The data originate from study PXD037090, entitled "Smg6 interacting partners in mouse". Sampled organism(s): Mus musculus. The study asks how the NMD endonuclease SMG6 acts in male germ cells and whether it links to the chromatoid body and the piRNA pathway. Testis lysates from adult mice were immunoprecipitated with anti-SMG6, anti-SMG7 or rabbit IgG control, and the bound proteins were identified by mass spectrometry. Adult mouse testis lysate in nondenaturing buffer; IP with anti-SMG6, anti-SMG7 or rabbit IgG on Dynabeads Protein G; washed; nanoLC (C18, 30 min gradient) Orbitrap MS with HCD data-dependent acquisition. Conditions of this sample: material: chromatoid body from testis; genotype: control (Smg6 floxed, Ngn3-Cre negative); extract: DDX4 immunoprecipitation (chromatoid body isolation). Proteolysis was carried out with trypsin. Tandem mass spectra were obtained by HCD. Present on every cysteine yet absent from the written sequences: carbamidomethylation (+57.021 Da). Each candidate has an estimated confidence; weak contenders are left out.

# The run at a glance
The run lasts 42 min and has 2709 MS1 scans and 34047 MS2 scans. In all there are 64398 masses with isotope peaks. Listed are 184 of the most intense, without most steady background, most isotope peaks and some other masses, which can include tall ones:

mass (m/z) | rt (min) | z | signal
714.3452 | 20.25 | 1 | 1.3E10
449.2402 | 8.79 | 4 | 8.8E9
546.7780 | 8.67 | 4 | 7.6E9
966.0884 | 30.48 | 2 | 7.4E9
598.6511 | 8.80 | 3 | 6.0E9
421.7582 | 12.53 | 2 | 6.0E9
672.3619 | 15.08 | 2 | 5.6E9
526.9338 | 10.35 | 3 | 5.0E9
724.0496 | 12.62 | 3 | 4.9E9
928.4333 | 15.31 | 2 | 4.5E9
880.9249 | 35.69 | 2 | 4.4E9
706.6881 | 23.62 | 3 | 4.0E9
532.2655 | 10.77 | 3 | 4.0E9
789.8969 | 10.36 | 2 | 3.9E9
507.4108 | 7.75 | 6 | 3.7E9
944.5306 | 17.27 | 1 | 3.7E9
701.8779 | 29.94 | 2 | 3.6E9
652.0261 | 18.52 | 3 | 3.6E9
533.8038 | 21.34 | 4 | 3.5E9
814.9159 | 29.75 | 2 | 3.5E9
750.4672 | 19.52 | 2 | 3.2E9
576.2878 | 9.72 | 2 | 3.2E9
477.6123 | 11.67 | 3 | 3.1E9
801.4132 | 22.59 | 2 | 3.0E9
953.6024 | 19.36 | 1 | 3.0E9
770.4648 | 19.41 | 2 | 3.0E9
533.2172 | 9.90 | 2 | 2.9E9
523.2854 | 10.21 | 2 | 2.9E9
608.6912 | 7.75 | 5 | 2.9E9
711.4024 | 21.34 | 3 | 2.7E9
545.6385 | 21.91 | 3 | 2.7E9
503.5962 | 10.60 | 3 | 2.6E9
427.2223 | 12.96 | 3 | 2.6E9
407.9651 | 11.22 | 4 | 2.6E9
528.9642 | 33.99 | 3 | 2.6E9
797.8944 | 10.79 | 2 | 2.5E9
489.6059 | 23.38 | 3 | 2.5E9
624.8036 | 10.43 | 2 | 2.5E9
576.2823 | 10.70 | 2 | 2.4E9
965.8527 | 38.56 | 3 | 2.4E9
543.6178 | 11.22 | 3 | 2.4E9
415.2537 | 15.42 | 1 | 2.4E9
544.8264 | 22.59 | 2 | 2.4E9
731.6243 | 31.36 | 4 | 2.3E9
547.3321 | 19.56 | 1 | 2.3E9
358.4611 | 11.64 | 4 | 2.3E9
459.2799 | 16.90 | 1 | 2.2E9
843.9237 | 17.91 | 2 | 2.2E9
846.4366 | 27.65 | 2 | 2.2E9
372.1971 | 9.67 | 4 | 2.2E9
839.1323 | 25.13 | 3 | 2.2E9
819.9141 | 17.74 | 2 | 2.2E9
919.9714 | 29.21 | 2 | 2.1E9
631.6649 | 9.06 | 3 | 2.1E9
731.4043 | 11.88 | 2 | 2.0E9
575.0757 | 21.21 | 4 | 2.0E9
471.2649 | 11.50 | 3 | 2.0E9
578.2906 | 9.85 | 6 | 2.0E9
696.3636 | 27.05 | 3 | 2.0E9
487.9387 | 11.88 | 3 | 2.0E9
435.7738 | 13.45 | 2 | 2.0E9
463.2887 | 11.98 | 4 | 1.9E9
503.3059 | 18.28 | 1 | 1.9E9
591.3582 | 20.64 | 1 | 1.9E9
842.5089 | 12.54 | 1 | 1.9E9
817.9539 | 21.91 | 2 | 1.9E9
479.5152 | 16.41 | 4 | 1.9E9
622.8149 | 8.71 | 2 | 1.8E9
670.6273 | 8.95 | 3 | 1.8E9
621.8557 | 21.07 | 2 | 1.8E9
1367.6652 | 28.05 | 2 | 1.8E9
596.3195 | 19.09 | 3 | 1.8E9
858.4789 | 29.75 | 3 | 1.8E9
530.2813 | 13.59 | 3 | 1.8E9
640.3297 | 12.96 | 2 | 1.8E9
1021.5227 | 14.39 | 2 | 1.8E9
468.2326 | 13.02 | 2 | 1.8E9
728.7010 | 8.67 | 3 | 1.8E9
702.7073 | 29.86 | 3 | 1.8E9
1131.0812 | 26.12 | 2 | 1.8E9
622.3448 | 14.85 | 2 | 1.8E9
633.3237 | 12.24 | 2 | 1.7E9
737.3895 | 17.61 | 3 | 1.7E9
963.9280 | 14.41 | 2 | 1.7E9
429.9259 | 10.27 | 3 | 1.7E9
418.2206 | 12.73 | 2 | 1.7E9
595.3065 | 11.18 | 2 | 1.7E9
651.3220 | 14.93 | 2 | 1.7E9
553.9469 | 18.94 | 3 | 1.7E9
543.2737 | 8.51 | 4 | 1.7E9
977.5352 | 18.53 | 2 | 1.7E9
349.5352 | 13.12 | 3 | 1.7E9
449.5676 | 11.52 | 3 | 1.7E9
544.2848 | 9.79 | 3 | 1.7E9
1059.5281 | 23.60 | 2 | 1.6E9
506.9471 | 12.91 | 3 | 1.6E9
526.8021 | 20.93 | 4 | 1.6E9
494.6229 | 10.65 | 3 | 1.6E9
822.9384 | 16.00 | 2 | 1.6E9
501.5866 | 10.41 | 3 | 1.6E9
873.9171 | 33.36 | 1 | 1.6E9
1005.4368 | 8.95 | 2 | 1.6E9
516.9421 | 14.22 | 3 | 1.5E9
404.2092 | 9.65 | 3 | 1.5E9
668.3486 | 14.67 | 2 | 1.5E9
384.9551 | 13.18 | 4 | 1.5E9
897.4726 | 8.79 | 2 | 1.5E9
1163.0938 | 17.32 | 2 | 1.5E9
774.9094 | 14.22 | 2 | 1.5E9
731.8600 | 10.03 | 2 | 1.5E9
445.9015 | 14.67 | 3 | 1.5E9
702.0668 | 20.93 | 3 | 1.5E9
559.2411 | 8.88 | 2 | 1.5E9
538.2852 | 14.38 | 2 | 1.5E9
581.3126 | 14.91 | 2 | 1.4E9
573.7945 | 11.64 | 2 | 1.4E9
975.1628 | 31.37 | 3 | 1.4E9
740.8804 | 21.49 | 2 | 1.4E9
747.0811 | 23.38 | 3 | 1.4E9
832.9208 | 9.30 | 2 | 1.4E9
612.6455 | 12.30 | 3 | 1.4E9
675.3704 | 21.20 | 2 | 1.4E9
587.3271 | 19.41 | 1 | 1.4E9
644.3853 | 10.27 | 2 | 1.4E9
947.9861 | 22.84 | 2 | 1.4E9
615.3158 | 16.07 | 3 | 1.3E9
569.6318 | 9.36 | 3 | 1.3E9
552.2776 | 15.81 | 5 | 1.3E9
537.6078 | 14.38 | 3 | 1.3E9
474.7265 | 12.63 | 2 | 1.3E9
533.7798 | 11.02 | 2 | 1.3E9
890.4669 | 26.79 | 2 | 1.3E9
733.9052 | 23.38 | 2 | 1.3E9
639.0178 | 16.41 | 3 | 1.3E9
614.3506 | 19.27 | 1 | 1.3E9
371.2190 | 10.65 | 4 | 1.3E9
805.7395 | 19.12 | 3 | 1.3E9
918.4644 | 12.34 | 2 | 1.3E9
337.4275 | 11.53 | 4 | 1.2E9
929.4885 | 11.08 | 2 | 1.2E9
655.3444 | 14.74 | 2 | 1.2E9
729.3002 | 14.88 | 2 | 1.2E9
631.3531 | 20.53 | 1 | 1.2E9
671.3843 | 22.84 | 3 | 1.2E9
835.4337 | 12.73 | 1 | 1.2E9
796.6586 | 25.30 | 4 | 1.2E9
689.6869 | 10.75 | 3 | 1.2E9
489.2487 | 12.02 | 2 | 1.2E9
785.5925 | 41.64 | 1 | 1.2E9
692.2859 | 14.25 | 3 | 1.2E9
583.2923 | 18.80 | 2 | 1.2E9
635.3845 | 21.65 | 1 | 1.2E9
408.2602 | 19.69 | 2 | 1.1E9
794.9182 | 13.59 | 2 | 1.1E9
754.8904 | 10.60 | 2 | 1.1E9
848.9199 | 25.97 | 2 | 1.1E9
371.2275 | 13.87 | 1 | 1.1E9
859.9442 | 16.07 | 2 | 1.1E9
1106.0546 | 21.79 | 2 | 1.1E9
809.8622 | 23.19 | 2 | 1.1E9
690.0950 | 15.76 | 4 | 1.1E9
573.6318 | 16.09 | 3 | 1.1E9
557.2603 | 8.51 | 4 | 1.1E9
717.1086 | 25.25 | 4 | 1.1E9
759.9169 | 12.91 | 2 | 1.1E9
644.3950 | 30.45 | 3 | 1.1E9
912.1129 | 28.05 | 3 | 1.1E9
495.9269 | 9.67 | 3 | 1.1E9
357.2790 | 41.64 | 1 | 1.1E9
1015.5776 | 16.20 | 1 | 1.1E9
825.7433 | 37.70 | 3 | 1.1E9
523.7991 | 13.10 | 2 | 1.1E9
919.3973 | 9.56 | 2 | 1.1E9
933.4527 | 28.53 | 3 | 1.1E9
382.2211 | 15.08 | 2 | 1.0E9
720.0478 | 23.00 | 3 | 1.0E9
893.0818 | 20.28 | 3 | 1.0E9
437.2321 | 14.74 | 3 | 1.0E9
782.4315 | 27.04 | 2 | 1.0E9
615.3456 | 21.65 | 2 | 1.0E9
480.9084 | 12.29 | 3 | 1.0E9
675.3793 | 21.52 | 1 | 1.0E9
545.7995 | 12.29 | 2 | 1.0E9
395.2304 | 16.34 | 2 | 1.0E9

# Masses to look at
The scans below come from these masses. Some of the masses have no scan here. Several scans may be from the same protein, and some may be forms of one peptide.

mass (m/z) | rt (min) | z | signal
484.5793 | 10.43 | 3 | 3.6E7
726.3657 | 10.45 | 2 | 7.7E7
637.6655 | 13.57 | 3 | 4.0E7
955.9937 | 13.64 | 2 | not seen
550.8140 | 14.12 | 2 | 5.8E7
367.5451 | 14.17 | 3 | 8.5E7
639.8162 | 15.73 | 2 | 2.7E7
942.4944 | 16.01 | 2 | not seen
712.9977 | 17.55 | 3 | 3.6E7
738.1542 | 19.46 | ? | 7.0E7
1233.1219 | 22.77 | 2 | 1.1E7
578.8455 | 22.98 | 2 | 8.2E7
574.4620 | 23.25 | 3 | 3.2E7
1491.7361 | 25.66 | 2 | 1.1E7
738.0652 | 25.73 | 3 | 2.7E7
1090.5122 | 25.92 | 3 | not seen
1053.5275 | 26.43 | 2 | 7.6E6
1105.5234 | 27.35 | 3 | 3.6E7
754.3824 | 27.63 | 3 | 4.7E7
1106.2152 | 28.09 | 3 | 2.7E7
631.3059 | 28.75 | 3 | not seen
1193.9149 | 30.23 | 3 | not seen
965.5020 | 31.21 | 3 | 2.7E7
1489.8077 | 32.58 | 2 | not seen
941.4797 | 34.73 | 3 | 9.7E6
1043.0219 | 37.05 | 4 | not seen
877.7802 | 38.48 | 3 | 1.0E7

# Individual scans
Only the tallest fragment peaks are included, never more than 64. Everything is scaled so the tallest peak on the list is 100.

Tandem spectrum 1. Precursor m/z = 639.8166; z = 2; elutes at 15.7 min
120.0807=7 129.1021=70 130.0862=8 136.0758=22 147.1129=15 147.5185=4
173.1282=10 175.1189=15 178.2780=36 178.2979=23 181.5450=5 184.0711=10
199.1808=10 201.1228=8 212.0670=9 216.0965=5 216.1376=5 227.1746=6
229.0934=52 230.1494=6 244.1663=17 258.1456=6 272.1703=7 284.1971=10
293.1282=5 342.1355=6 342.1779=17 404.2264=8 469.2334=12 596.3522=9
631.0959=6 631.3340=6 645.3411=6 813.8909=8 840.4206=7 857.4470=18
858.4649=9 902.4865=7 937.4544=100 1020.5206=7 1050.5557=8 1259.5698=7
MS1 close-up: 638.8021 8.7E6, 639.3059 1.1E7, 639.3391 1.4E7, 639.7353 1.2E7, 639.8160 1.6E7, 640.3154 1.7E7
Fragment annotation: y1 (175.1189), y4 (404.2264), y8 (937.4544), y8²⁺ (469.2334), b2 (229.0934), b3 (342.1779), b2-NH3 (212.0670), imm Y (136.0758)
Possible peptides:
1) NNIPYCIATGR [0.90]

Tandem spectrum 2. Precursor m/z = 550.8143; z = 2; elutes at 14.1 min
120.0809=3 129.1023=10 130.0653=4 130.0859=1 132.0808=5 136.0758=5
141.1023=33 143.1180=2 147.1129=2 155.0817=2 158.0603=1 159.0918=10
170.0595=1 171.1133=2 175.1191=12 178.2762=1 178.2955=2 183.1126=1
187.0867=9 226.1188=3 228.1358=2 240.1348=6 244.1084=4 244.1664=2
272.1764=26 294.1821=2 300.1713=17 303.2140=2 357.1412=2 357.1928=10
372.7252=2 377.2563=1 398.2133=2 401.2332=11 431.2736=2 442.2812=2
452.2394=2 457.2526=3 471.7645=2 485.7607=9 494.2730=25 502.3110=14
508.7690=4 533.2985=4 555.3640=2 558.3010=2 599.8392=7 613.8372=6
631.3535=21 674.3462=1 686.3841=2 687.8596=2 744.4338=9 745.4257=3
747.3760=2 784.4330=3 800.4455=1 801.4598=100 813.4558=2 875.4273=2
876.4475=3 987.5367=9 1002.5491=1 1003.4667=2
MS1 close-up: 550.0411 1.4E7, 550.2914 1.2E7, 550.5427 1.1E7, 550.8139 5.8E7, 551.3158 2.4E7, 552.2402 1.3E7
Fragment annotation: y1 (175.1191), y2 (303.2140), y3 (431.2736), y4 (502.3110), y5 (631.3535), y6 (744.4338), y6²⁺ (372.7252), y7 (801.4598), y7²⁺ (401.2332), y8 (987.5367), y8²⁺ (494.2730), b2 (300.1713), b3 (357.1928), y7-NH3 (784.4330), y8-NH3²⁺ (485.7607), a2 (272.1764), GL-CO internal (143.1180), GL internal (171.1133), WG internal (244.1084), imm W (159.0918)
Possible peptides:
1) LWGLEAQKR [0.99]

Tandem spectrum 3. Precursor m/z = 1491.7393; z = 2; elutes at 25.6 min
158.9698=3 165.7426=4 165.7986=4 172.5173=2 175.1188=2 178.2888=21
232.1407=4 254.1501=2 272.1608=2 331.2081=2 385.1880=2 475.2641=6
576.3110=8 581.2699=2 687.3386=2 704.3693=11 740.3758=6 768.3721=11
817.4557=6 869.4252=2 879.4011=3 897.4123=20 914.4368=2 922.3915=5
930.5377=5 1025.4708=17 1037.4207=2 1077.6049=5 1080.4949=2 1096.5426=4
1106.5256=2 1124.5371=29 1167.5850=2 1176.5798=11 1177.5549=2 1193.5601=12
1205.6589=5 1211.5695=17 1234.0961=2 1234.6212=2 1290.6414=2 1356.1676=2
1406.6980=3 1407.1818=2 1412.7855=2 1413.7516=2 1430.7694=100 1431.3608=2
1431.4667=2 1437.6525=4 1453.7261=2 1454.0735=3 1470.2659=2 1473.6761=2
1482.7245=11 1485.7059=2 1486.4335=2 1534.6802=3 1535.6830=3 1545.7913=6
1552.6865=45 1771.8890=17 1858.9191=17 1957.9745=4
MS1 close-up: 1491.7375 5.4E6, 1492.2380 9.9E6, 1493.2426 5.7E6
Fragment annotation: y1 (175.1188), y2 (232.1407), y3 (331.2081), y5 (475.2641), y6 (576.3110), y7 (704.3693), y8 (817.4557), y9 (930.5377), y10 (1077.6049), y11 (1205.6589), y14 (1430.7694), y15 (1545.7913), y17 (1771.8890), y18 (1858.9191), y19 (1957.9745), y22²⁺ (1176.5798), y23²⁺ (1234.0961), y24²⁺ (1290.6414), y25²⁺ (1356.1676), y26²⁺ (1406.6980), b3 (272.1608), b7 (768.3721), b8 (897.4123), b9 (1025.4708), b10 (1124.5371), b11 (1211.5695), b13 (1437.6525), b14 (1552.6865), y7-NH3 (687.3386), y14-H2O (1412.7855), y14-NH3 (1413.7516), y22-H2O²⁺ (1167.5850), b3-H2O (254.1501), b4-H2O (385.1880), b8-H2O (879.4011), b10-H2O (1106.5256), b11-H2O (1193.5601), b14-H2O (1534.6802), b14-NH3 (1535.6830), a7 (740.3758), a10 (1096.5426), prec-H2O²⁺ (1482.7245)
Possible peptides:
1) GLTMLDHEQVSPEDPGAQFLIQTGSVGR [0.99]

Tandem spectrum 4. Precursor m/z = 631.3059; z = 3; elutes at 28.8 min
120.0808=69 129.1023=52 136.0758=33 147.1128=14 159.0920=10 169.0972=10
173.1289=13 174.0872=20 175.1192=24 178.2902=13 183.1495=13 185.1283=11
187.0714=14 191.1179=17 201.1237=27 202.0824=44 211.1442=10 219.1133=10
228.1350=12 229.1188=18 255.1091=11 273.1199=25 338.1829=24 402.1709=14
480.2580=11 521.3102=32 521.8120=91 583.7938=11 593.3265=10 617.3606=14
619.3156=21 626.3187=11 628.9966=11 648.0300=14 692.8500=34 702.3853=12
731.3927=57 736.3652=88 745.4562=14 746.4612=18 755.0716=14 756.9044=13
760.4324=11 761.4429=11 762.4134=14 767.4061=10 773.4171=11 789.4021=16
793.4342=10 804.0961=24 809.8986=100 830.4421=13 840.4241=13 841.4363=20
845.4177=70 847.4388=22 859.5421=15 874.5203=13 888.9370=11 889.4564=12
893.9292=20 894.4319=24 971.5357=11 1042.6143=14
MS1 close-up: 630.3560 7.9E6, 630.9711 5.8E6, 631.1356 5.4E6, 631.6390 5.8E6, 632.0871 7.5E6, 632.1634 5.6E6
Fragment annotation: y1 (175.1192), y2 (338.1829), y9²⁺ (583.7938), y10²⁺ (619.3156), y11²⁺ (692.8500), y12²⁺ (736.3652), y13²⁺ (809.8986), y14²⁺ (845.4177), y15²⁺ (888.9370), b2 (202.0824), b3 (273.1199), b3-H2O (255.1091), a2 (174.0872), AF-CO internal (191.1179), AF internal (219.1133), imm F (120.0808), imm Y (136.0758)
Possible peptides:
1) NSAFSFAAMLMRPEYR selected as M+1 [0.99]

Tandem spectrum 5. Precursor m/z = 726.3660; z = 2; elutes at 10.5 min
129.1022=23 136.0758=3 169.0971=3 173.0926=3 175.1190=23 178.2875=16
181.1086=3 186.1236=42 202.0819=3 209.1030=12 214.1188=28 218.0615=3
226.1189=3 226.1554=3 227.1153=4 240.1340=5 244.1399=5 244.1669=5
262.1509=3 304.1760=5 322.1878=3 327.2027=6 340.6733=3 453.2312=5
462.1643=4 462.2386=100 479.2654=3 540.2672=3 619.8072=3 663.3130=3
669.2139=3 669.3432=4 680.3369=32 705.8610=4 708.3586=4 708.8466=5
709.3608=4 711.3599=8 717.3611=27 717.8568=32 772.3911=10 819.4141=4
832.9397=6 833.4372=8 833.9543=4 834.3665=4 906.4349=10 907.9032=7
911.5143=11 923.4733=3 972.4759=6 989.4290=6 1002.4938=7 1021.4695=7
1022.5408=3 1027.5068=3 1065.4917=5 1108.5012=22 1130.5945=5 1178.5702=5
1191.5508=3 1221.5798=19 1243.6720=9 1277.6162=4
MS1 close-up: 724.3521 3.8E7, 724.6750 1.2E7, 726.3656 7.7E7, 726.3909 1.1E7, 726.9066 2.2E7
Fragment annotation: y1 (175.1190), y2 (262.1509), y6 (680.3369), y6²⁺ (340.6733), y8 (923.4733), y8²⁺ (462.2386), y11²⁺ (619.8072), y12²⁺ (669.3432), b2 (214.1188), b3 (327.2027), b7 (772.3911), b10 (1027.5068), b12 (1277.6162), y2-H2O (244.1399), y6-NH3 (663.3130), y7-NH3 (819.4141), y8-NH3 (906.4349), y8-H2O²⁺ (453.2312), y9-NH3 (1021.4695), y10-NH3 (1108.5012), y11-NH3 (1221.5798), a2 (186.1236), prec-H2O²⁺ (717.3611), prec-NH3²⁺ (717.8568), PA internal (169.0971), imm Y (136.0758)
Possible peptides:
1) NVLSDSRPASYSR [0.99]

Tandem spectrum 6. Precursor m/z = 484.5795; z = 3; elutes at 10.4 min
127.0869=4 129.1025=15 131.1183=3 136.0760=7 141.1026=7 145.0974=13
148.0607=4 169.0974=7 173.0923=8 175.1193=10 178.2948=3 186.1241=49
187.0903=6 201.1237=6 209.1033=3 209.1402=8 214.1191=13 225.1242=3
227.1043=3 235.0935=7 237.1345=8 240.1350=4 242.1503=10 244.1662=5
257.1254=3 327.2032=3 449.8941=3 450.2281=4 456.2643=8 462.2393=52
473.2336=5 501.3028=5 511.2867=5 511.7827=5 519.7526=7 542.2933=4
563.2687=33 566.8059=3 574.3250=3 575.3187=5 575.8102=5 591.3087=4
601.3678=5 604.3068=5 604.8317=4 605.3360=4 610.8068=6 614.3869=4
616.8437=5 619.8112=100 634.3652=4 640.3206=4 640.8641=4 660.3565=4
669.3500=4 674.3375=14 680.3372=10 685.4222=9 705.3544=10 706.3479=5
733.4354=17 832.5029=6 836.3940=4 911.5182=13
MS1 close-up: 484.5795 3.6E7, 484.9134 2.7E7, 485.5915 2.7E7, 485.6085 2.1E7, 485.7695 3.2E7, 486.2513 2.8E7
The same neutral mass as scan 5, at another charge and at about the same time. Shared peaks include scan 5's b2, b3, y1, y6, y8²⁺, y11²⁺ and y12²⁺.
Fragment annotation: y1 (175.1193), y6 (680.3372), y8²⁺ (462.2393), y9²⁺ (519.7526), y10²⁺ (563.2687), y11²⁺ (619.8112), y12²⁺ (669.3500), b2 (214.1191), b3 (327.2032), y11-H2O²⁺ (610.8068), a2 (186.1241), PA-CO internal (141.1026), PA internal (169.0974), LS internal (201.1237), imm Y (136.0760)
Possible peptides:
1) NVLSDSRPASYSR [0.99]
Looks chimeric with: TALQQPEAIEKPK/3 at m/z 484.94, with b2 (173.0923), y2 (244.1662), y4 (501.3028), b5 (542.2933), y5 (614.3869), y6 (685.4222), y8 (911.5182)

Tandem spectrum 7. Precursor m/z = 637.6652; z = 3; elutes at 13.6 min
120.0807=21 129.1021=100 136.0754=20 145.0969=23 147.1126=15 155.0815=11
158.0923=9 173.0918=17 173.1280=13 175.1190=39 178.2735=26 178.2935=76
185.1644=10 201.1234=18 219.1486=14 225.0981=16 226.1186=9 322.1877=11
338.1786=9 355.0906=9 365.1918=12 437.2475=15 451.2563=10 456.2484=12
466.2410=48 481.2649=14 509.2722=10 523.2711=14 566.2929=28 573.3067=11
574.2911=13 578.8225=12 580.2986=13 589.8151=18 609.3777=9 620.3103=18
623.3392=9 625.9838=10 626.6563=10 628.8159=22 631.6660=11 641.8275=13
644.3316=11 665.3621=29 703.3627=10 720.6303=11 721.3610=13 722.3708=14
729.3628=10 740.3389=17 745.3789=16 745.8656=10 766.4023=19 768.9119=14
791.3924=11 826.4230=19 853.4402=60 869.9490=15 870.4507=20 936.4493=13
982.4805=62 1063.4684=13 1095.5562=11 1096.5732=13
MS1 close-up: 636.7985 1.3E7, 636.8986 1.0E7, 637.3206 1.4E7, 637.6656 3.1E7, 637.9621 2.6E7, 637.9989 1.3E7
Fragment annotation: y1 (175.1190), y2 (338.1786), y3 (437.2475), y4 (566.2929), y5 (665.3621), y6 (766.4023), y7 (853.4402), y8 (982.4805), y9 (1095.5562), y13²⁺ (768.9119), y14²⁺ (826.4230), y15²⁺ (869.9490), y15³⁺ (580.2986), b2 (173.0918), b6 (574.2911), y1-NH3 (158.0923), b2-H2O (155.0815), b9-H2O²⁺ (456.2484), b14-NH3²⁺ (729.3628), a2 (145.0969), prec-H2O³⁺ (631.6660), imm Y (136.0754), y15²⁺ 13C (870.4507)
Possible peptides:
1) ATSDKANKLESTVEVYR [0.99]

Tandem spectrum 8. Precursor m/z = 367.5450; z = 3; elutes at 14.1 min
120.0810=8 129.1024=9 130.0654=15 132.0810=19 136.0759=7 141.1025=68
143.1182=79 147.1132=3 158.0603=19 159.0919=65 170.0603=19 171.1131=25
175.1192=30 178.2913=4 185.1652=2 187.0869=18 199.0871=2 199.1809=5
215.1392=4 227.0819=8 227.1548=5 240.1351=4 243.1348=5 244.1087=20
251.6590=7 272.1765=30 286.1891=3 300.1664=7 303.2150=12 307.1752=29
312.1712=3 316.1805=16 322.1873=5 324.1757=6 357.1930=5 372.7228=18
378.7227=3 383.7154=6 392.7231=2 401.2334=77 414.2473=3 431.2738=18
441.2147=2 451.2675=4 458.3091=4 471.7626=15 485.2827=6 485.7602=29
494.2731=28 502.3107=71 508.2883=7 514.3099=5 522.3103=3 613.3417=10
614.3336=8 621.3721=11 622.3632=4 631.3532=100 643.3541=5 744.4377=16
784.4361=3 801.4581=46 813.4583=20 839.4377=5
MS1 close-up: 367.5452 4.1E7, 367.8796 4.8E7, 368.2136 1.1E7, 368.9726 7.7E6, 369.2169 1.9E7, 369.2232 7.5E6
The same neutral mass as scan 2, in a different charge state and at about the same time. Recurring here: that scan's y3, y4, y5, y6, y6²⁺, y7, y7²⁺ and y8²⁺.
Fragment annotation: y1 (175.1192), y2 (303.2150), y3 (431.2738), y4 (502.3107), y4²⁺ (251.6590), y5 (631.3532), y5²⁺ (316.1805), y6 (744.4377), y6²⁺ (372.7228), y7 (801.4581), y7²⁺ (401.2334), y8²⁺ (494.2731), b3 (357.1930), y2-NH3 (286.1891), y3-NH3 (414.2473), y4-NH3 (485.2827), y5-H2O (613.3417), y5-H2O²⁺ (307.1752), y7-NH3 (784.4361), y7-NH3²⁺ (392.7231), y8-NH3²⁺ (485.7602), a2 (272.1765), GL-CO internal (143.1182), GL internal (171.1131), LE-CO internal (215.1392), LE internal (243.1348), WG internal (244.1087), imm W (159.0919)
Possible peptides:
1) LWGLEAQKR [0.99]

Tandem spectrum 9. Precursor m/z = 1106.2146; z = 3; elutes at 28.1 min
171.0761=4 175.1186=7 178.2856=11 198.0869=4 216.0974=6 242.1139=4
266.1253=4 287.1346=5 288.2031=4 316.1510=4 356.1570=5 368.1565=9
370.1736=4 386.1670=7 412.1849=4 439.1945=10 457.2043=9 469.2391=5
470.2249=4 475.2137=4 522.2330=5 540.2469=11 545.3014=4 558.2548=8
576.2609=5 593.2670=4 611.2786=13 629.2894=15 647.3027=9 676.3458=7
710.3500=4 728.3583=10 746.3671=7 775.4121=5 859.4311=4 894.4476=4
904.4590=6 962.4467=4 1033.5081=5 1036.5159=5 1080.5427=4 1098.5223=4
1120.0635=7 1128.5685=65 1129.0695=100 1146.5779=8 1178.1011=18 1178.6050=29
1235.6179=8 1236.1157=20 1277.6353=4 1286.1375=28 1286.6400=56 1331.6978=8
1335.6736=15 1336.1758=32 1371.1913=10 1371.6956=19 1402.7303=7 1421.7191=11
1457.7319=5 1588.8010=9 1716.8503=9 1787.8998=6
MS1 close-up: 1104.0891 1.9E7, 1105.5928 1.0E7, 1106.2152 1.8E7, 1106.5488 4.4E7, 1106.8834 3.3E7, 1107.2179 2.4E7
Fragment annotation: y1 (175.1186), y2 (288.2031), y4 (545.3014), y5 (676.3458), y6 (775.4121), y7 (904.4590), y8 (1033.5081), y9 (1146.5779), y11 (1331.6978), y12 (1402.7303), y14 (1588.8010), y16 (1716.8503), y17 (1787.8998), y17²⁺ (894.4476), y20²⁺ (1036.5159), y22²⁺ (1128.5685), y23²⁺ (1178.1011), y24²⁺ (1235.6179), y25²⁺ (1286.1375), y26²⁺ (1335.6736), y27²⁺ (1371.1913), y28²⁺ (1421.7191), b3 (216.0974), b6 (475.2137), b7 (576.2609), b8 (647.3027), b9 (746.3671), b11 (962.4467), y22-NH3²⁺ (1120.0635), y25-NH3²⁺ (1277.6353), b3-H2O (198.0869), b5-H2O (386.1670), b6-H2O (457.2043), b7-H2O (558.2548), b8-H2O (629.2894), b9-H2O (728.3583), PSG internal (242.1139), VTD internal (316.1510), PSGN internal (356.1570), PSGNL internal (469.2391), y22²⁺ 13C (1129.0695), y23²⁺ 13C (1178.6050), y24²⁺ 13C (1236.1157), y25²⁺ 13C (1286.6400), y26²⁺ 13C (1336.1758), y27²⁺ 13C (1371.6956)
Possible peptides:
1) SGASTATAVTDVPSGNLAGAGEAGKLEEVMQELR [0.99]

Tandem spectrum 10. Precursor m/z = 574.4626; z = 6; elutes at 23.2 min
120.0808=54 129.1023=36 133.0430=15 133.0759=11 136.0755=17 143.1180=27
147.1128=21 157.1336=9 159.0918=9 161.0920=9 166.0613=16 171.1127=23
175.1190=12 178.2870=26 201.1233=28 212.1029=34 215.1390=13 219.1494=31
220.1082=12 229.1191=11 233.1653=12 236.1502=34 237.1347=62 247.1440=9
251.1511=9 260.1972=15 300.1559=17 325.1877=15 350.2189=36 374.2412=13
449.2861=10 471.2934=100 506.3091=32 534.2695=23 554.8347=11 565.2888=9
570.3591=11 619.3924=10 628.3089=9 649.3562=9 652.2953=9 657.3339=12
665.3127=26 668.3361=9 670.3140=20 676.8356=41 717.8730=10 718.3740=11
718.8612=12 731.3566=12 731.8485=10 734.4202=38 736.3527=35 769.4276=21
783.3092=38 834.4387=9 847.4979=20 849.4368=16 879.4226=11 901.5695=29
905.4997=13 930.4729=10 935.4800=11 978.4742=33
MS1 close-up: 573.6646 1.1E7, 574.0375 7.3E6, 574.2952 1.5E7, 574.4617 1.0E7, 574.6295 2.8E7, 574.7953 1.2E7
Fragment annotation: y1 (147.1128), y2 (260.1972), y3 (374.2412), y4 (471.2934), y4²⁺ (236.1502), y5 (570.3591), y8 (930.4729), y9²⁺ (534.2695), y11²⁺ (628.3089), y12²⁺ (676.8356), b2 (237.1347), b3 (350.2189), b4 (449.2861), b5 (506.3091), b6 (619.3924), b7 (734.4202), b8 (847.4979), y1-H2O (129.1023), GI-CO internal (143.1180), GI internal (171.1127), ID-CO internal (201.1233), PN internal (212.1029), ID internal (229.1191), HL internal (251.1511), PNI internal (325.1877), imm F (120.0808), imm C(cam) (133.0430), imm Y (136.0755)
Possible peptides:
1) VHLVGIDIFTGKKYEDICPSTHNMDVPNIK selected as M+1 [0.99]

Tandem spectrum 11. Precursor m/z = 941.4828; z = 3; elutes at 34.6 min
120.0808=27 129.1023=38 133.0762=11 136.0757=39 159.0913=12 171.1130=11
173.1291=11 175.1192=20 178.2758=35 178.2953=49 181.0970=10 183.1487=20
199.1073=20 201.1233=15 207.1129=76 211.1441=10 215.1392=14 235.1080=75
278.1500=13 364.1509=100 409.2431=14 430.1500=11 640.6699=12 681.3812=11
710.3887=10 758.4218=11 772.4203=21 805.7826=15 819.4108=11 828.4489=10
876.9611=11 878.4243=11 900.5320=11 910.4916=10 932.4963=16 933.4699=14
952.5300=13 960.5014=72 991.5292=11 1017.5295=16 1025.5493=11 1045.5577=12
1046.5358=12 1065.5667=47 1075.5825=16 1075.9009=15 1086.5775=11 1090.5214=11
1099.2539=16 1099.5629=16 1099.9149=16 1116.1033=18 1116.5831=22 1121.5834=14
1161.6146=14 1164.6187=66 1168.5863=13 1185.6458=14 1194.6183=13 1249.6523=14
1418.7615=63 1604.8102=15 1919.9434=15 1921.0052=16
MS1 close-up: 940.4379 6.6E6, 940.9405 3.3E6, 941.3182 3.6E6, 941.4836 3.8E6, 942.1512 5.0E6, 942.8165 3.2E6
Fragment annotation: y1 (175.1192), y13 (1418.7615), y17²⁺ (960.5014), y19²⁺ (1065.5667), y20²⁺ (1116.1033), y21²⁺ (1164.6187), b2 (235.1080), b3 (364.1509), b16-H2O²⁺ (878.4243), a2 (207.1129), PT-CO internal (171.1130), SL-CO internal (173.1291), PT-H2O internal (181.0970), PL-CO internal (183.1487), PT internal (199.1073), SL internal (201.1233), PL internal (211.1441), PTPL internal (409.2431), imm F (120.0808), imm W (159.0913)
Possible peptides:
1) SFEMPTPLPAFWPSGKDEFVSLALR [0.90]

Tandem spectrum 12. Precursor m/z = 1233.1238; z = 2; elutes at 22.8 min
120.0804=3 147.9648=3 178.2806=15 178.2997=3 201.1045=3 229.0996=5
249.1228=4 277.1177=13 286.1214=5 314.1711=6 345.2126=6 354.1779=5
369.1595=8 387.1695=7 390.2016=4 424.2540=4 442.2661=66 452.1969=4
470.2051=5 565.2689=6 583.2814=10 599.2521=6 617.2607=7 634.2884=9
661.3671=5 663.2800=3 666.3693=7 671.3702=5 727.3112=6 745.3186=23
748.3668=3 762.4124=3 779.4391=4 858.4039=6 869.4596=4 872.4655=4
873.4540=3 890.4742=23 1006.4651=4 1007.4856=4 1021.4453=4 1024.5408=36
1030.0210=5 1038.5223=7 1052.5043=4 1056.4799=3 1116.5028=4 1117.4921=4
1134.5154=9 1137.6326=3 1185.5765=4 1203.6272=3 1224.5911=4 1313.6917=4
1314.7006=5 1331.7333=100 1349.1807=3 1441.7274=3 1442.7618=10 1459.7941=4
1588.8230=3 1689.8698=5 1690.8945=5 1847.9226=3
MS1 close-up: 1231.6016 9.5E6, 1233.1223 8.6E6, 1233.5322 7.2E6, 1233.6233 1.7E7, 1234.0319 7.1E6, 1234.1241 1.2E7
Fragment annotation: y3 (345.2126), y4 (442.2661), y6 (671.3702), y9 (1024.5408), y10 (1137.6326), y12 (1331.7333), y12²⁺ (666.3693), y13 (1459.7941), y14 (1588.8230), y15 (1689.8698), y17 (1847.9226), y19²⁺ (1038.5223), b2 (277.1177), b3 (390.2016), b9 (1006.4651), b10 (1134.5154), y4-H2O (424.2540), y12-NH3 (1314.7006), y13-NH3 (1442.7618), y19-NH3²⁺ (1030.0210), b10-H2O (1116.5028), b10-NH3 (1117.4921), a2 (249.1228), prec-NH3²⁺ (1224.5911), PM-CO internal (201.1045), PM internal (229.0996), PMG internal (286.1214), PQQ internal (354.1779), PMGT internal (387.1695), PQQTQ internal (583.2814), PMGTTE internal (617.2607), PPLPQQ internal (661.3671), imm F (120.0804)
Possible peptides:
1) FELPMGTTEQPPLPQQTQPPTK [0.99]

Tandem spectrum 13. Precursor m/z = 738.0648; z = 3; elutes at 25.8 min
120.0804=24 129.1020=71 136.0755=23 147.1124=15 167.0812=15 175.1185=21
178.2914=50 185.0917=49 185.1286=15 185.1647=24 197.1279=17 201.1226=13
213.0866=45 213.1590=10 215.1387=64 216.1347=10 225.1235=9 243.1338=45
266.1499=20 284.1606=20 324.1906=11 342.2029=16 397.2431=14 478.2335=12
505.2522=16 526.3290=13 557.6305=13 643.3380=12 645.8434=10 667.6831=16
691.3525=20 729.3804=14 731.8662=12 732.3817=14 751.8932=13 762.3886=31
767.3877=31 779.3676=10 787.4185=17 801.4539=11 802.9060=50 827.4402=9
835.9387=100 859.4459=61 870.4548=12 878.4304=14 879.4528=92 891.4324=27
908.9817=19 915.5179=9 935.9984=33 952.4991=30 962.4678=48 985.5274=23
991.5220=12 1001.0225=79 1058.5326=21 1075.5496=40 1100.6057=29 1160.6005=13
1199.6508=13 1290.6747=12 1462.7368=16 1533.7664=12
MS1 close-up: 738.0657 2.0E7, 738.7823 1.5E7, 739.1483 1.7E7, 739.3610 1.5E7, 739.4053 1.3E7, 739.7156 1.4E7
Fragment annotation: y1 (175.1185), y6 (801.4539), y9 (1100.6057), y13²⁺ (751.8932), y14²⁺ (787.4185), y15²⁺ (835.9387), y16²⁺ (879.4528), y17²⁺ (935.9984), y18²⁺ (985.5274), b2 (243.1338), b3 (342.2029), y16-H2O²⁺ (870.4548), b2-H2O (225.1235), b3-H2O (324.1906), a2 (215.1387), prec-NH3³⁺ (732.3817), VISP internal (397.2431)
Possible peptides:
1) EIVISPASDTVGELEQQLKR [0.99]

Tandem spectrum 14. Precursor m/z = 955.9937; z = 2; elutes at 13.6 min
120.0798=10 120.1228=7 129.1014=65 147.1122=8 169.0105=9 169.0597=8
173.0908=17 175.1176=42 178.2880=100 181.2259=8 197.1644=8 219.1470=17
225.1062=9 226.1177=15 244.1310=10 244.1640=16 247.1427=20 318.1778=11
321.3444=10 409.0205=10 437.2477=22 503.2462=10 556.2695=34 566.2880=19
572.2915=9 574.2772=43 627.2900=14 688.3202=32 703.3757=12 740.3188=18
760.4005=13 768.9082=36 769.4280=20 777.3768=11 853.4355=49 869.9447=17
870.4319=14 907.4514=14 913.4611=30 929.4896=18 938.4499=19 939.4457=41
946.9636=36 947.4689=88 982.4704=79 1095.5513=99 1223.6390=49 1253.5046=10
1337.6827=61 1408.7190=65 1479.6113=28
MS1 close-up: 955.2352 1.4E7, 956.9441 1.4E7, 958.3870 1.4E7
The same neutral mass as scan 7, in a different charge state and at about the same time. The peaks in common include scan 7's y1, y3, y4, y7, y8, y9, y13²⁺ and y15²⁺.
Fragment annotation: y1 (175.1176), y3 (437.2477), y4 (566.2880), y7 (853.4355), y8 (982.4704), y9 (1095.5513), y10 (1223.6390), y11 (1337.6827), y12 (1408.7190), y13²⁺ (768.9082), y15²⁺ (869.9447), b2 (173.0908), b5 (503.2462), b6 (574.2772), b7 (688.3202), b9 (929.4896), y13-NH3²⁺ (760.4005), b6-H2O (556.2695), prec-H2O²⁺ (946.9636), prec-NH3²⁺ (947.4689)
Possible peptides:
1) ATSDKANKLESTVEVYR [0.99]

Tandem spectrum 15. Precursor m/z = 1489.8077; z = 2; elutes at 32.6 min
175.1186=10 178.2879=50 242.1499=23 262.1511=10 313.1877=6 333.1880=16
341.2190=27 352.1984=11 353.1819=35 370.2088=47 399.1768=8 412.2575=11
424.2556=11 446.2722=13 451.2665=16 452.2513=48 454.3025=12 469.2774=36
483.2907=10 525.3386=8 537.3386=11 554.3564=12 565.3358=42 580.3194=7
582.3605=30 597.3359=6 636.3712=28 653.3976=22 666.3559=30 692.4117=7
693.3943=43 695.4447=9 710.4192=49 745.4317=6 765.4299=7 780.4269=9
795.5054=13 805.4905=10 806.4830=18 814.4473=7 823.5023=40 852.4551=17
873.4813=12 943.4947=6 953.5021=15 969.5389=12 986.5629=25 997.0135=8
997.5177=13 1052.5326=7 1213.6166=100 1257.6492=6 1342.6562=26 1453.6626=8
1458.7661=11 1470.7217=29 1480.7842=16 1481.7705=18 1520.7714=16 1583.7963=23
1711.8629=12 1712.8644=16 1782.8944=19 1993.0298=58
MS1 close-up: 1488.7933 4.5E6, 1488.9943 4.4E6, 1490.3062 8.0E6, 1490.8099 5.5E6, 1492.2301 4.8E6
Fragment annotation: y1 (175.1186), y2 (262.1511), y3 (333.1880), y4 (446.2722), y6 (666.3559), y7 (765.4299), y8 (852.4551), y9 (953.5021), y11 (1213.6166), y12 (1342.6562), y13 (1470.7217), y14 (1583.7963), y15 (1711.8629), y16 (1782.8944), y18 (1993.0298), y18²⁺ (997.0135), b2 (242.1499), b3 (370.2088), b4 (469.2774), b5 (582.3605), b6 (653.3976), b7 (710.4192), b8 (823.5023), b9 (986.5629), b3-H2O (352.1984), b3-NH3 (353.1819), b4-H2O (451.2665), b4-NH3 (452.2513), b5-NH3 (565.3358), b6-NH3 (636.3712), b7-H2O (692.4117), b7-NH3 (693.3943), b8-H2O (805.4905), b8-NH3 (806.4830), b9-NH3 (969.5389), a8 (795.5054), prec-H2O²⁺ (1480.7842), IAQ internal (313.1877), LQV internal (341.2190), QVLA internal (412.2575), LQVL internal (454.3025), y18²⁺ 13C (997.5177), y15 13C (1712.8644)
Possible peptides:
1) QLQVLAGIYPIAQIQEPYTSVGYLASR [0.99]

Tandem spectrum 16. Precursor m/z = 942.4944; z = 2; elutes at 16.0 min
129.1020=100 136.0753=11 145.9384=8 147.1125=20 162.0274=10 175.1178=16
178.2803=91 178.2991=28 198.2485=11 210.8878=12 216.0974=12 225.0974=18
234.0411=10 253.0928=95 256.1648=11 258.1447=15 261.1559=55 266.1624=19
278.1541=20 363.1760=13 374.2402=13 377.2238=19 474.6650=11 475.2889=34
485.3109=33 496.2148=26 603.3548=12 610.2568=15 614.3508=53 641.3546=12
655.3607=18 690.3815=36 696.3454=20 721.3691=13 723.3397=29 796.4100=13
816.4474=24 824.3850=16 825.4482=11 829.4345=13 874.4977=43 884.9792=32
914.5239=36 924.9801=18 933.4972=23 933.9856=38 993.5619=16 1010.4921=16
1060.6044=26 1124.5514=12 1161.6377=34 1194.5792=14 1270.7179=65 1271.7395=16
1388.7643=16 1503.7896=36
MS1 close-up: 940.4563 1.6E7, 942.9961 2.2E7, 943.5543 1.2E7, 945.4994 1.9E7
Fragment annotation: y1 (147.1125), y2 (261.1559), y3 (374.2402), y4 (475.2889), y5 (603.3548), y6 (690.3815), y8 (874.4977), y10 (1060.6044), y11 (1161.6377), y13 (1388.7643), y14 (1503.7896), y15²⁺ (816.4474), y16²⁺ (884.9792), b2 (253.0928), b4 (496.2148), b5 (610.2568), b6 (723.3397), b7 (824.3850), b9 (1010.4921), y1-H2O (129.1020), b3-H2O (363.1760), b13-H2O²⁺ (696.3454), a2 (225.0974), prec-H2O²⁺ (933.4972), prec-NH3²⁺ (933.9856), SQ internal (216.0974), SVA internal (258.1447), HK internal (266.1624)
Possible peptides:
1) DHKDNLTSVALSQTLNK [0.99]

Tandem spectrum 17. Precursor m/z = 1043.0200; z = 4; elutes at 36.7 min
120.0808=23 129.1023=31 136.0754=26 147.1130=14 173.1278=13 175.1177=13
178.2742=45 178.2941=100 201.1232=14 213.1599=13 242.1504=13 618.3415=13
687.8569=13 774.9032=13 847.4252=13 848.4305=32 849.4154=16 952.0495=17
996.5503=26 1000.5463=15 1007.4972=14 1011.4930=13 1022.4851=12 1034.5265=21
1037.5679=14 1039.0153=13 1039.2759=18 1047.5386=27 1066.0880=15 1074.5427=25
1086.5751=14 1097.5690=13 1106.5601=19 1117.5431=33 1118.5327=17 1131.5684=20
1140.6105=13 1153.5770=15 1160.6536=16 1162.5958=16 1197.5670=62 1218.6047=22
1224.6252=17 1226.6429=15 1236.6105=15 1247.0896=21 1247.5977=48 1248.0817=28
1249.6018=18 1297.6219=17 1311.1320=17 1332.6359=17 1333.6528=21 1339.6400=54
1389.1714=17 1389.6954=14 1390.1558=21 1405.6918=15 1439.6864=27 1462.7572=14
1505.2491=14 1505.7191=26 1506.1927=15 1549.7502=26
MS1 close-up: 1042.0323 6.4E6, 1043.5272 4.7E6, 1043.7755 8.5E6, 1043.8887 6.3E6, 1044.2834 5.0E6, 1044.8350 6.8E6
Fragment annotation: y1 (175.1177), y6 (848.4305), y9 (1117.5431), y11 (1332.6359), y20²⁺ (1197.5670), y21²⁺ (1247.0896), y22²⁺ (1311.1320), y23²⁺ (1339.6400), y24²⁺ (1389.1714), y25²⁺ (1439.6864), b2 (201.1232), b9 (1047.5386), b10 (1160.6536), b14²⁺ (774.9032), b12-H2O²⁺ (687.8569), a2 (173.1278), imm F (120.0808), imm Y (136.0754), y21²⁺ 13C (1247.5977)
Possible peptides:
1) ISKQEAYNLLMTVGQVCSFLVRPSDNTPGDYSLYFR [0.90]

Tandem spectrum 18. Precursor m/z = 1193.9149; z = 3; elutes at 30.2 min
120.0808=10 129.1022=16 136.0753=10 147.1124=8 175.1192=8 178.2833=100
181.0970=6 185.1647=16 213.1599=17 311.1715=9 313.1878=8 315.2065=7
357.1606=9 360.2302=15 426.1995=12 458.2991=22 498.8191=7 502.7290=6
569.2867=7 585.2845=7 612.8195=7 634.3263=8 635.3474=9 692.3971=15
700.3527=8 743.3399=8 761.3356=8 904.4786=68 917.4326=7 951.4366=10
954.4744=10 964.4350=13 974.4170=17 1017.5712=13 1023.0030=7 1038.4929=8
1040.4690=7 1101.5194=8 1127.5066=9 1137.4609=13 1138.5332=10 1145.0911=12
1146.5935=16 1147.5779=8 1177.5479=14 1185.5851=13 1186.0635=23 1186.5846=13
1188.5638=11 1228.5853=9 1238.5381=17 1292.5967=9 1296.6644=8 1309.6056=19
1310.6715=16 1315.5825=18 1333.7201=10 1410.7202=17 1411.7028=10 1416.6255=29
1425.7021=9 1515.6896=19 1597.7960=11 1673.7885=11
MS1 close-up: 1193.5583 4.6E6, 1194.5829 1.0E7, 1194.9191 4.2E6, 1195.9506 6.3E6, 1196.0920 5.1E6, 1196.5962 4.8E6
Fragment annotation: y1 (147.1124), y4 (458.2991), y6 (692.3971), y8 (904.4786), y9 (1017.5712), y10 (1146.5935), y12 (1410.7202), b2 (213.1599), b3 (360.2302), b14 (1673.7885), y1-H2O (129.1022), b20-NH3²⁺ (1127.5066), a2 (185.1647), PVN internal (311.1715), CPV internal (357.1606), PVND internal (426.1995), imm F (120.0808), imm Y (136.0753)
Possible peptides:
1) LVFIDEKSDGFVYCPVNDATYEIPDFSPTIK [0.90]

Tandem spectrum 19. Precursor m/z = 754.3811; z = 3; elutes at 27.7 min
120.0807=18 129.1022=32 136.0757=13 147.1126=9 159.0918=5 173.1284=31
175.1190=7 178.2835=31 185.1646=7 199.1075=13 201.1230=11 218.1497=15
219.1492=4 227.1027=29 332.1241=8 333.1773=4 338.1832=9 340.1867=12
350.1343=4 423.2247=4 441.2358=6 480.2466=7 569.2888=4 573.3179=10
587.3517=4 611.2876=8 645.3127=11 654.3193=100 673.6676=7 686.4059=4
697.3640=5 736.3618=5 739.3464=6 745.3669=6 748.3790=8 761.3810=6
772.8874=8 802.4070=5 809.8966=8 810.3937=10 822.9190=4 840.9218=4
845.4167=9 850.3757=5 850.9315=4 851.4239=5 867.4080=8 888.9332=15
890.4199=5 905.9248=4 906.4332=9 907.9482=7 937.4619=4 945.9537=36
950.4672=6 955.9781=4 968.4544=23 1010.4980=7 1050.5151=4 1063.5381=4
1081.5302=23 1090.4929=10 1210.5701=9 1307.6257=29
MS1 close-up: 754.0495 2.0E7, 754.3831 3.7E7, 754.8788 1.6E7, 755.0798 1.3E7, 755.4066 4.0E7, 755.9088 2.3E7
Fragment annotation: y1 (175.1190), y2 (338.1832), y6 (851.4239), y12²⁺ (736.3618), y13²⁺ (809.8966), y14²⁺ (845.4167), y15²⁺ (888.9332), y16²⁺ (945.9537), y17³⁺ (673.6676), prec-NH3³⁺ (748.3790), imm F (120.0807), imm Y (136.0757), y13²⁺ 13C (810.3937)
Possible peptides:
1) AGLKNSAFSFAAMLMRPEYR selected as M+1 [0.60]
2) anything else [0.40]

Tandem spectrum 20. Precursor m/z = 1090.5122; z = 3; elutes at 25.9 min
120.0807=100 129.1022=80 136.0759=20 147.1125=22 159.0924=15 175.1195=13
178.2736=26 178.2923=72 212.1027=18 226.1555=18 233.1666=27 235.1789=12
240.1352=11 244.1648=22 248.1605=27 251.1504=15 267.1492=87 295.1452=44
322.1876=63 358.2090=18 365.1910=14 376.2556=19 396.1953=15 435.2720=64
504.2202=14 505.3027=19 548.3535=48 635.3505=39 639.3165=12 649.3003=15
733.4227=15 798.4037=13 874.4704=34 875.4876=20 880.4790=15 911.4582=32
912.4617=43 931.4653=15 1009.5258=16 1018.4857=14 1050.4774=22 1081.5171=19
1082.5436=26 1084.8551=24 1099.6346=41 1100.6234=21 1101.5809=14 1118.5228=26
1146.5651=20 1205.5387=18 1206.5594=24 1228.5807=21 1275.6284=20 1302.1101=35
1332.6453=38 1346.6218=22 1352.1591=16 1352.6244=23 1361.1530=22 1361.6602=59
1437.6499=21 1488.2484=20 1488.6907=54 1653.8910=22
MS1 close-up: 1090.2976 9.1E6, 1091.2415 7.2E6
Fragment annotation: y1 (147.1125), y2 (248.1605), y3 (376.2556), y4 (505.3027), y6 (733.4227), y7 (880.4790), y8 (1009.5258), y9 (1146.5651), y10 (1275.6284), y11 (1332.6453), y19²⁺ (1118.5228), y21²⁺ (1228.5807), y22²⁺ (1302.1101), y25²⁺ (1437.6499), b2 (295.1452), b3 (396.1953), y1-H2O (129.1022), y6-H2O²⁺ (358.2090), y16-NH3²⁺ (931.4653), b6-H2O (649.3003), a2 (267.1492), prec-NH3³⁺ (1084.8551), imm F (120.0807), imm Y (136.0759)
Possible peptides:
1) FFTGDVFGYHGYTFANLGEHEFVEEKTK [0.99]

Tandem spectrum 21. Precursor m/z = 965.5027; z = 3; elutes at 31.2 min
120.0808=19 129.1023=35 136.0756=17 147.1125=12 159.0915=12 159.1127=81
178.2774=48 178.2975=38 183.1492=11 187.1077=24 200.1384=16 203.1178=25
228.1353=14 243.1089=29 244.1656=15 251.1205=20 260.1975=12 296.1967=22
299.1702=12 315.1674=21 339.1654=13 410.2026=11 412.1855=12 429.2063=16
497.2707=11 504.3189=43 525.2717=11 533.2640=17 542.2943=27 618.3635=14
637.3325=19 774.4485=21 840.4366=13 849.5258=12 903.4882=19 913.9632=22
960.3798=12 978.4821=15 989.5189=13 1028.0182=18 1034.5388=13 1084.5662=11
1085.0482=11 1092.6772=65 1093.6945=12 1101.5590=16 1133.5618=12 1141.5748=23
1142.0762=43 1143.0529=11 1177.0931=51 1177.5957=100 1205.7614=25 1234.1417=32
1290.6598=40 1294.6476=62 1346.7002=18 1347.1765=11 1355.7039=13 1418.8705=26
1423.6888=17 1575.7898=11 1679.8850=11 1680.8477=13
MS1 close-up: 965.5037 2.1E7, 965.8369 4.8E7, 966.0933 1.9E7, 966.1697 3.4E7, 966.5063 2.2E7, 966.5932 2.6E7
Fragment annotation: y1 (147.1125), y2 (260.1975), y4 (504.3189), y5 (618.3635), y7 (774.4485), y8 (903.4882), y9 (1034.5388), y11 (1294.6476), y12 (1423.6888), y15²⁺ (840.4366), y16²⁺ (913.9632), y17²⁺ (978.4821), y18²⁺ (1028.0182), y19²⁺ (1084.5662), y20²⁺ (1141.5748), y21²⁺ (1177.0931), y23²⁺ (1290.6598), b2 (187.1077), b3 (315.1674), b4 (429.2063), b5 (542.2943), y1-H2O (129.1023), b4-NH3 (412.1855), b5-NH3 (525.2717), b16-H2O (1679.8850), b16-NH3 (1680.8477), a2 (159.1127), AK internal (200.1384), VQ internal (228.1353), QN internal (243.1089), NLA internal (299.1702), imm F (120.0808), imm Y (136.0756), y20²⁺ 13C (1142.0762), y21²⁺ 13C (1177.5957)
Possible peptides:
1) SVQNLANLVEFGAKEPYMEGVNPFIK [0.90]

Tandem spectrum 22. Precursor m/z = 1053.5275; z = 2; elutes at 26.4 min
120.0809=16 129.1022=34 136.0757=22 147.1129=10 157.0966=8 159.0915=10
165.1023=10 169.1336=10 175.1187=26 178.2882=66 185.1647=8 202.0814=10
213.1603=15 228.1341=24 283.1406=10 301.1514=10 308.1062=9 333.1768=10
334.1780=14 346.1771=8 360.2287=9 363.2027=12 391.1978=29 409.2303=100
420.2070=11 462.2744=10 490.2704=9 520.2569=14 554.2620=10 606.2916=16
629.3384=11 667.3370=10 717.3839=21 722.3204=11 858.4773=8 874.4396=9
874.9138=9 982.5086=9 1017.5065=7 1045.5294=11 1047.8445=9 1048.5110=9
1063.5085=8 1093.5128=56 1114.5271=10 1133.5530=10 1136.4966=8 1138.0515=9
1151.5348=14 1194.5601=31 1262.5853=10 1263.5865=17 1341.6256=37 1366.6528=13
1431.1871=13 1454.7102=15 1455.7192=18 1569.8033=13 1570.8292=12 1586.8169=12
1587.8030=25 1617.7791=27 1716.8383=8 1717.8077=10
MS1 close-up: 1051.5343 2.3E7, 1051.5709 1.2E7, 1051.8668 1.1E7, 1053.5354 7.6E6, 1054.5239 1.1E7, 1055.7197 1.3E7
Fragment annotation: y1 (147.1129), y3 (333.1768), y4 (420.2070), y5 (606.2916), y10 (1133.5530), y11 (1262.5853), y14 (1586.8169), b2 (213.1603), b3 (360.2287), b4 (520.2569), y1-H2O (129.1022), y14-NH3 (1569.8033), a2 (185.1647), imm F (120.0809), imm W (159.0915)
Possible peptides:
1) VLFCPVKEALEVDWSGEK [0.99]
Looks chimeric with: GVAYVYLFTPNNFPDPHR/2 at m/z 1054.02, with b2 (157.0966), y1 (175.1187), b3 (228.1341), b4 (391.1978), y3 (409.2303), b5 (490.2704), y9 (1093.5128), y10 (1194.5601), y12 (1454.7102), y13 (1617.7791)

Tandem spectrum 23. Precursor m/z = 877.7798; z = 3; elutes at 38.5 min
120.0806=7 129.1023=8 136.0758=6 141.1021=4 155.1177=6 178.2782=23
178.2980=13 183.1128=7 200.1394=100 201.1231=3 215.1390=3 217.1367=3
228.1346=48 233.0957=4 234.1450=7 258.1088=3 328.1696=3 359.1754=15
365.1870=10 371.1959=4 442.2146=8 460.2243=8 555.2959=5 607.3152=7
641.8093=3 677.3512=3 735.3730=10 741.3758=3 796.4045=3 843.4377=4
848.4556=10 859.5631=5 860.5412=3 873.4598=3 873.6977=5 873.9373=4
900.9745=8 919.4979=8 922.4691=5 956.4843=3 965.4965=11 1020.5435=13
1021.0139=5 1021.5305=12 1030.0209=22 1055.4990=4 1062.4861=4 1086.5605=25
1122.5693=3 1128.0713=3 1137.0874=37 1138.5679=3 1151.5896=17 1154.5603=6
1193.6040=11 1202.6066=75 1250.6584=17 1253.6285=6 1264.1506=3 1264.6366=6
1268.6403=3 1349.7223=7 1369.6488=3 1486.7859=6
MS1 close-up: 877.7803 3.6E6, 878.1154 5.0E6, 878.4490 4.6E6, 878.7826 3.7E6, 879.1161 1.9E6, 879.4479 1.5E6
Fragment annotation: y2 (234.1450), y3 (365.1870), y5 (607.3152), y6 (735.3730), y7 (848.4556), y8 (919.4979), y9 (1020.5435), y10 (1151.5896), y11 (1250.6584), y12 (1349.7223), y13 (1486.7859), y16²⁺ (900.9745), y17²⁺ (965.4965), y18²⁺ (1030.0209), y19²⁺ (1086.5605), y20²⁺ (1137.0874), y21²⁺ (1202.6066), b2 (228.1346), b3 (359.1754), b4 (460.2243), b11²⁺ (641.8093), y1-H2O (129.1023), y17-H2O²⁺ (956.4843), y18-H2O²⁺ (1021.0139), y20-H2O²⁺ (1128.0713), y21-H2O²⁺ (1193.6040), b4-H2O (442.2146), b5-H2O (555.2959), a2 (200.1394), TL internal (215.1390), MT internal (233.0957), QE internal (258.1088), IQE internal (371.1959)
Possible peptides:
1) NIMTLEESVQHVVMTAIQELMSK [0.99]

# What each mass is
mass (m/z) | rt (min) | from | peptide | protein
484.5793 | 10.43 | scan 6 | NVLSDSRPASYSR | Coro1b
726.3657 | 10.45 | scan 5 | NVLSDSRPASYSR | Coro1b
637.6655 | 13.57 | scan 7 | ATSDKANKLESTVEVYR | Hook1
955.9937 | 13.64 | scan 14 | ATSDKANKLESTVEVYR | Hook1
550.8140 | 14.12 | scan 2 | LWGLEAQKR | Sae1
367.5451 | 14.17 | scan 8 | LWGLEAQKR | Sae1
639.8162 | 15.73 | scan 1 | NNIPYCIATGR | Wdr19
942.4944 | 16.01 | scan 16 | DHKDNLTSVALSQTLNK | Wdr19
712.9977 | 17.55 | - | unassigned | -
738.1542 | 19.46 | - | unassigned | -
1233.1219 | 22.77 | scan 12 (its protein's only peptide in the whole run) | FELPMGTTEQPPLPQQTQPPTK | Cpsf4 (rests on one peptide)
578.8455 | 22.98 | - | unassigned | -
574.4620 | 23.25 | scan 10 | VHLVGIDIFTGKKYEDICPSTHNMDVPNIK selected as M+1 | Eif5a (or a close relative)
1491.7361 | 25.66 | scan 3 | GLTMLDHEQVSPEDPGAQFLIQTGSVGR | Sae1
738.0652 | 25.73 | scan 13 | EIVISPASDTVGELEQQLKR | Hook1
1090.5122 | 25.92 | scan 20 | FFTGDVFGYHGYTFANLGEHEFVEEKTK | Sae1
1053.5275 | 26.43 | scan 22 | VLFCPVKEALEVDWSGEK | Sae1
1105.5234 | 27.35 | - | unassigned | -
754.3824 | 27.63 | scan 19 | AGLKNSAFSFAAMLMRPEYR selected as M+1 (uncertain) | Wdr19, if the peptide is right
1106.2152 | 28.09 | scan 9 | SGASTATAVTDVPSGNLAGAGEAGKLEEVMQELR | Coro1b
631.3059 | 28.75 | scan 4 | NSAFSFAAMLMRPEYR selected as M+1 | Wdr19
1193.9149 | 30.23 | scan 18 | LVFIDEKSDGFVYCPVNDATYEIPDFSPTIK | Wdr19
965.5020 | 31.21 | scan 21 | SVQNLANLVEFGAKEPYMEGVNPFIK | Rasa1
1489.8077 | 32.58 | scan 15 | QLQVLAGIYPIAQIQEPYTSVGYLASR | Gnl1
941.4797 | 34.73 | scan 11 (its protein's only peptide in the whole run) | SFEMPTPLPAFWPSGKDEFVSLALR | Enthd1 (rests on one peptide)
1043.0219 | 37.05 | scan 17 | ISKQEAYNLLMTVGQVCSFLVRPSDNTPGDYSLYFR | Rasa1
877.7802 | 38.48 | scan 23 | NIMTLEESVQHVVMTAIQELMSK | Hook1

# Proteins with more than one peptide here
- Scans 1, 4, 16 and 18: 4 peptides of WD repeat-containing protein 19 (Wdr19, Q3UGF1). These scans cover residues 273-289, 529-559, 1208-1223 and 1272-1282 of its 1341 residues. Scan 19 may belong here too.
- Scans 2, 3, 8, 20 and 22: 4 peptides of SUMO-activating enzyme subunit 1 (Sae1, Q9R1T2). These scans cover residues 29-37, 66-93, 157-184 and 215-232 of its 350 residues.
- Scans 5, 6 and 9: 2 peptides of Coronin-1B (Coro1b, Q9WUM3). These scans cover residues 410-456 of its 484 residues.
- Scans 7, 13, 14 and 23: 3 peptides of Protein Hook homolog 1 (Hook1, Q8BIL5). These scans cover residues 140-182 and 311-327 of its 728 residues.
- Scans 17 and 21: 2 peptides of Ras GTPase-activating protein 1 (Rasa1, E9PYG6). These scans cover residues 347-382 and 927-952 of its 1038 residues.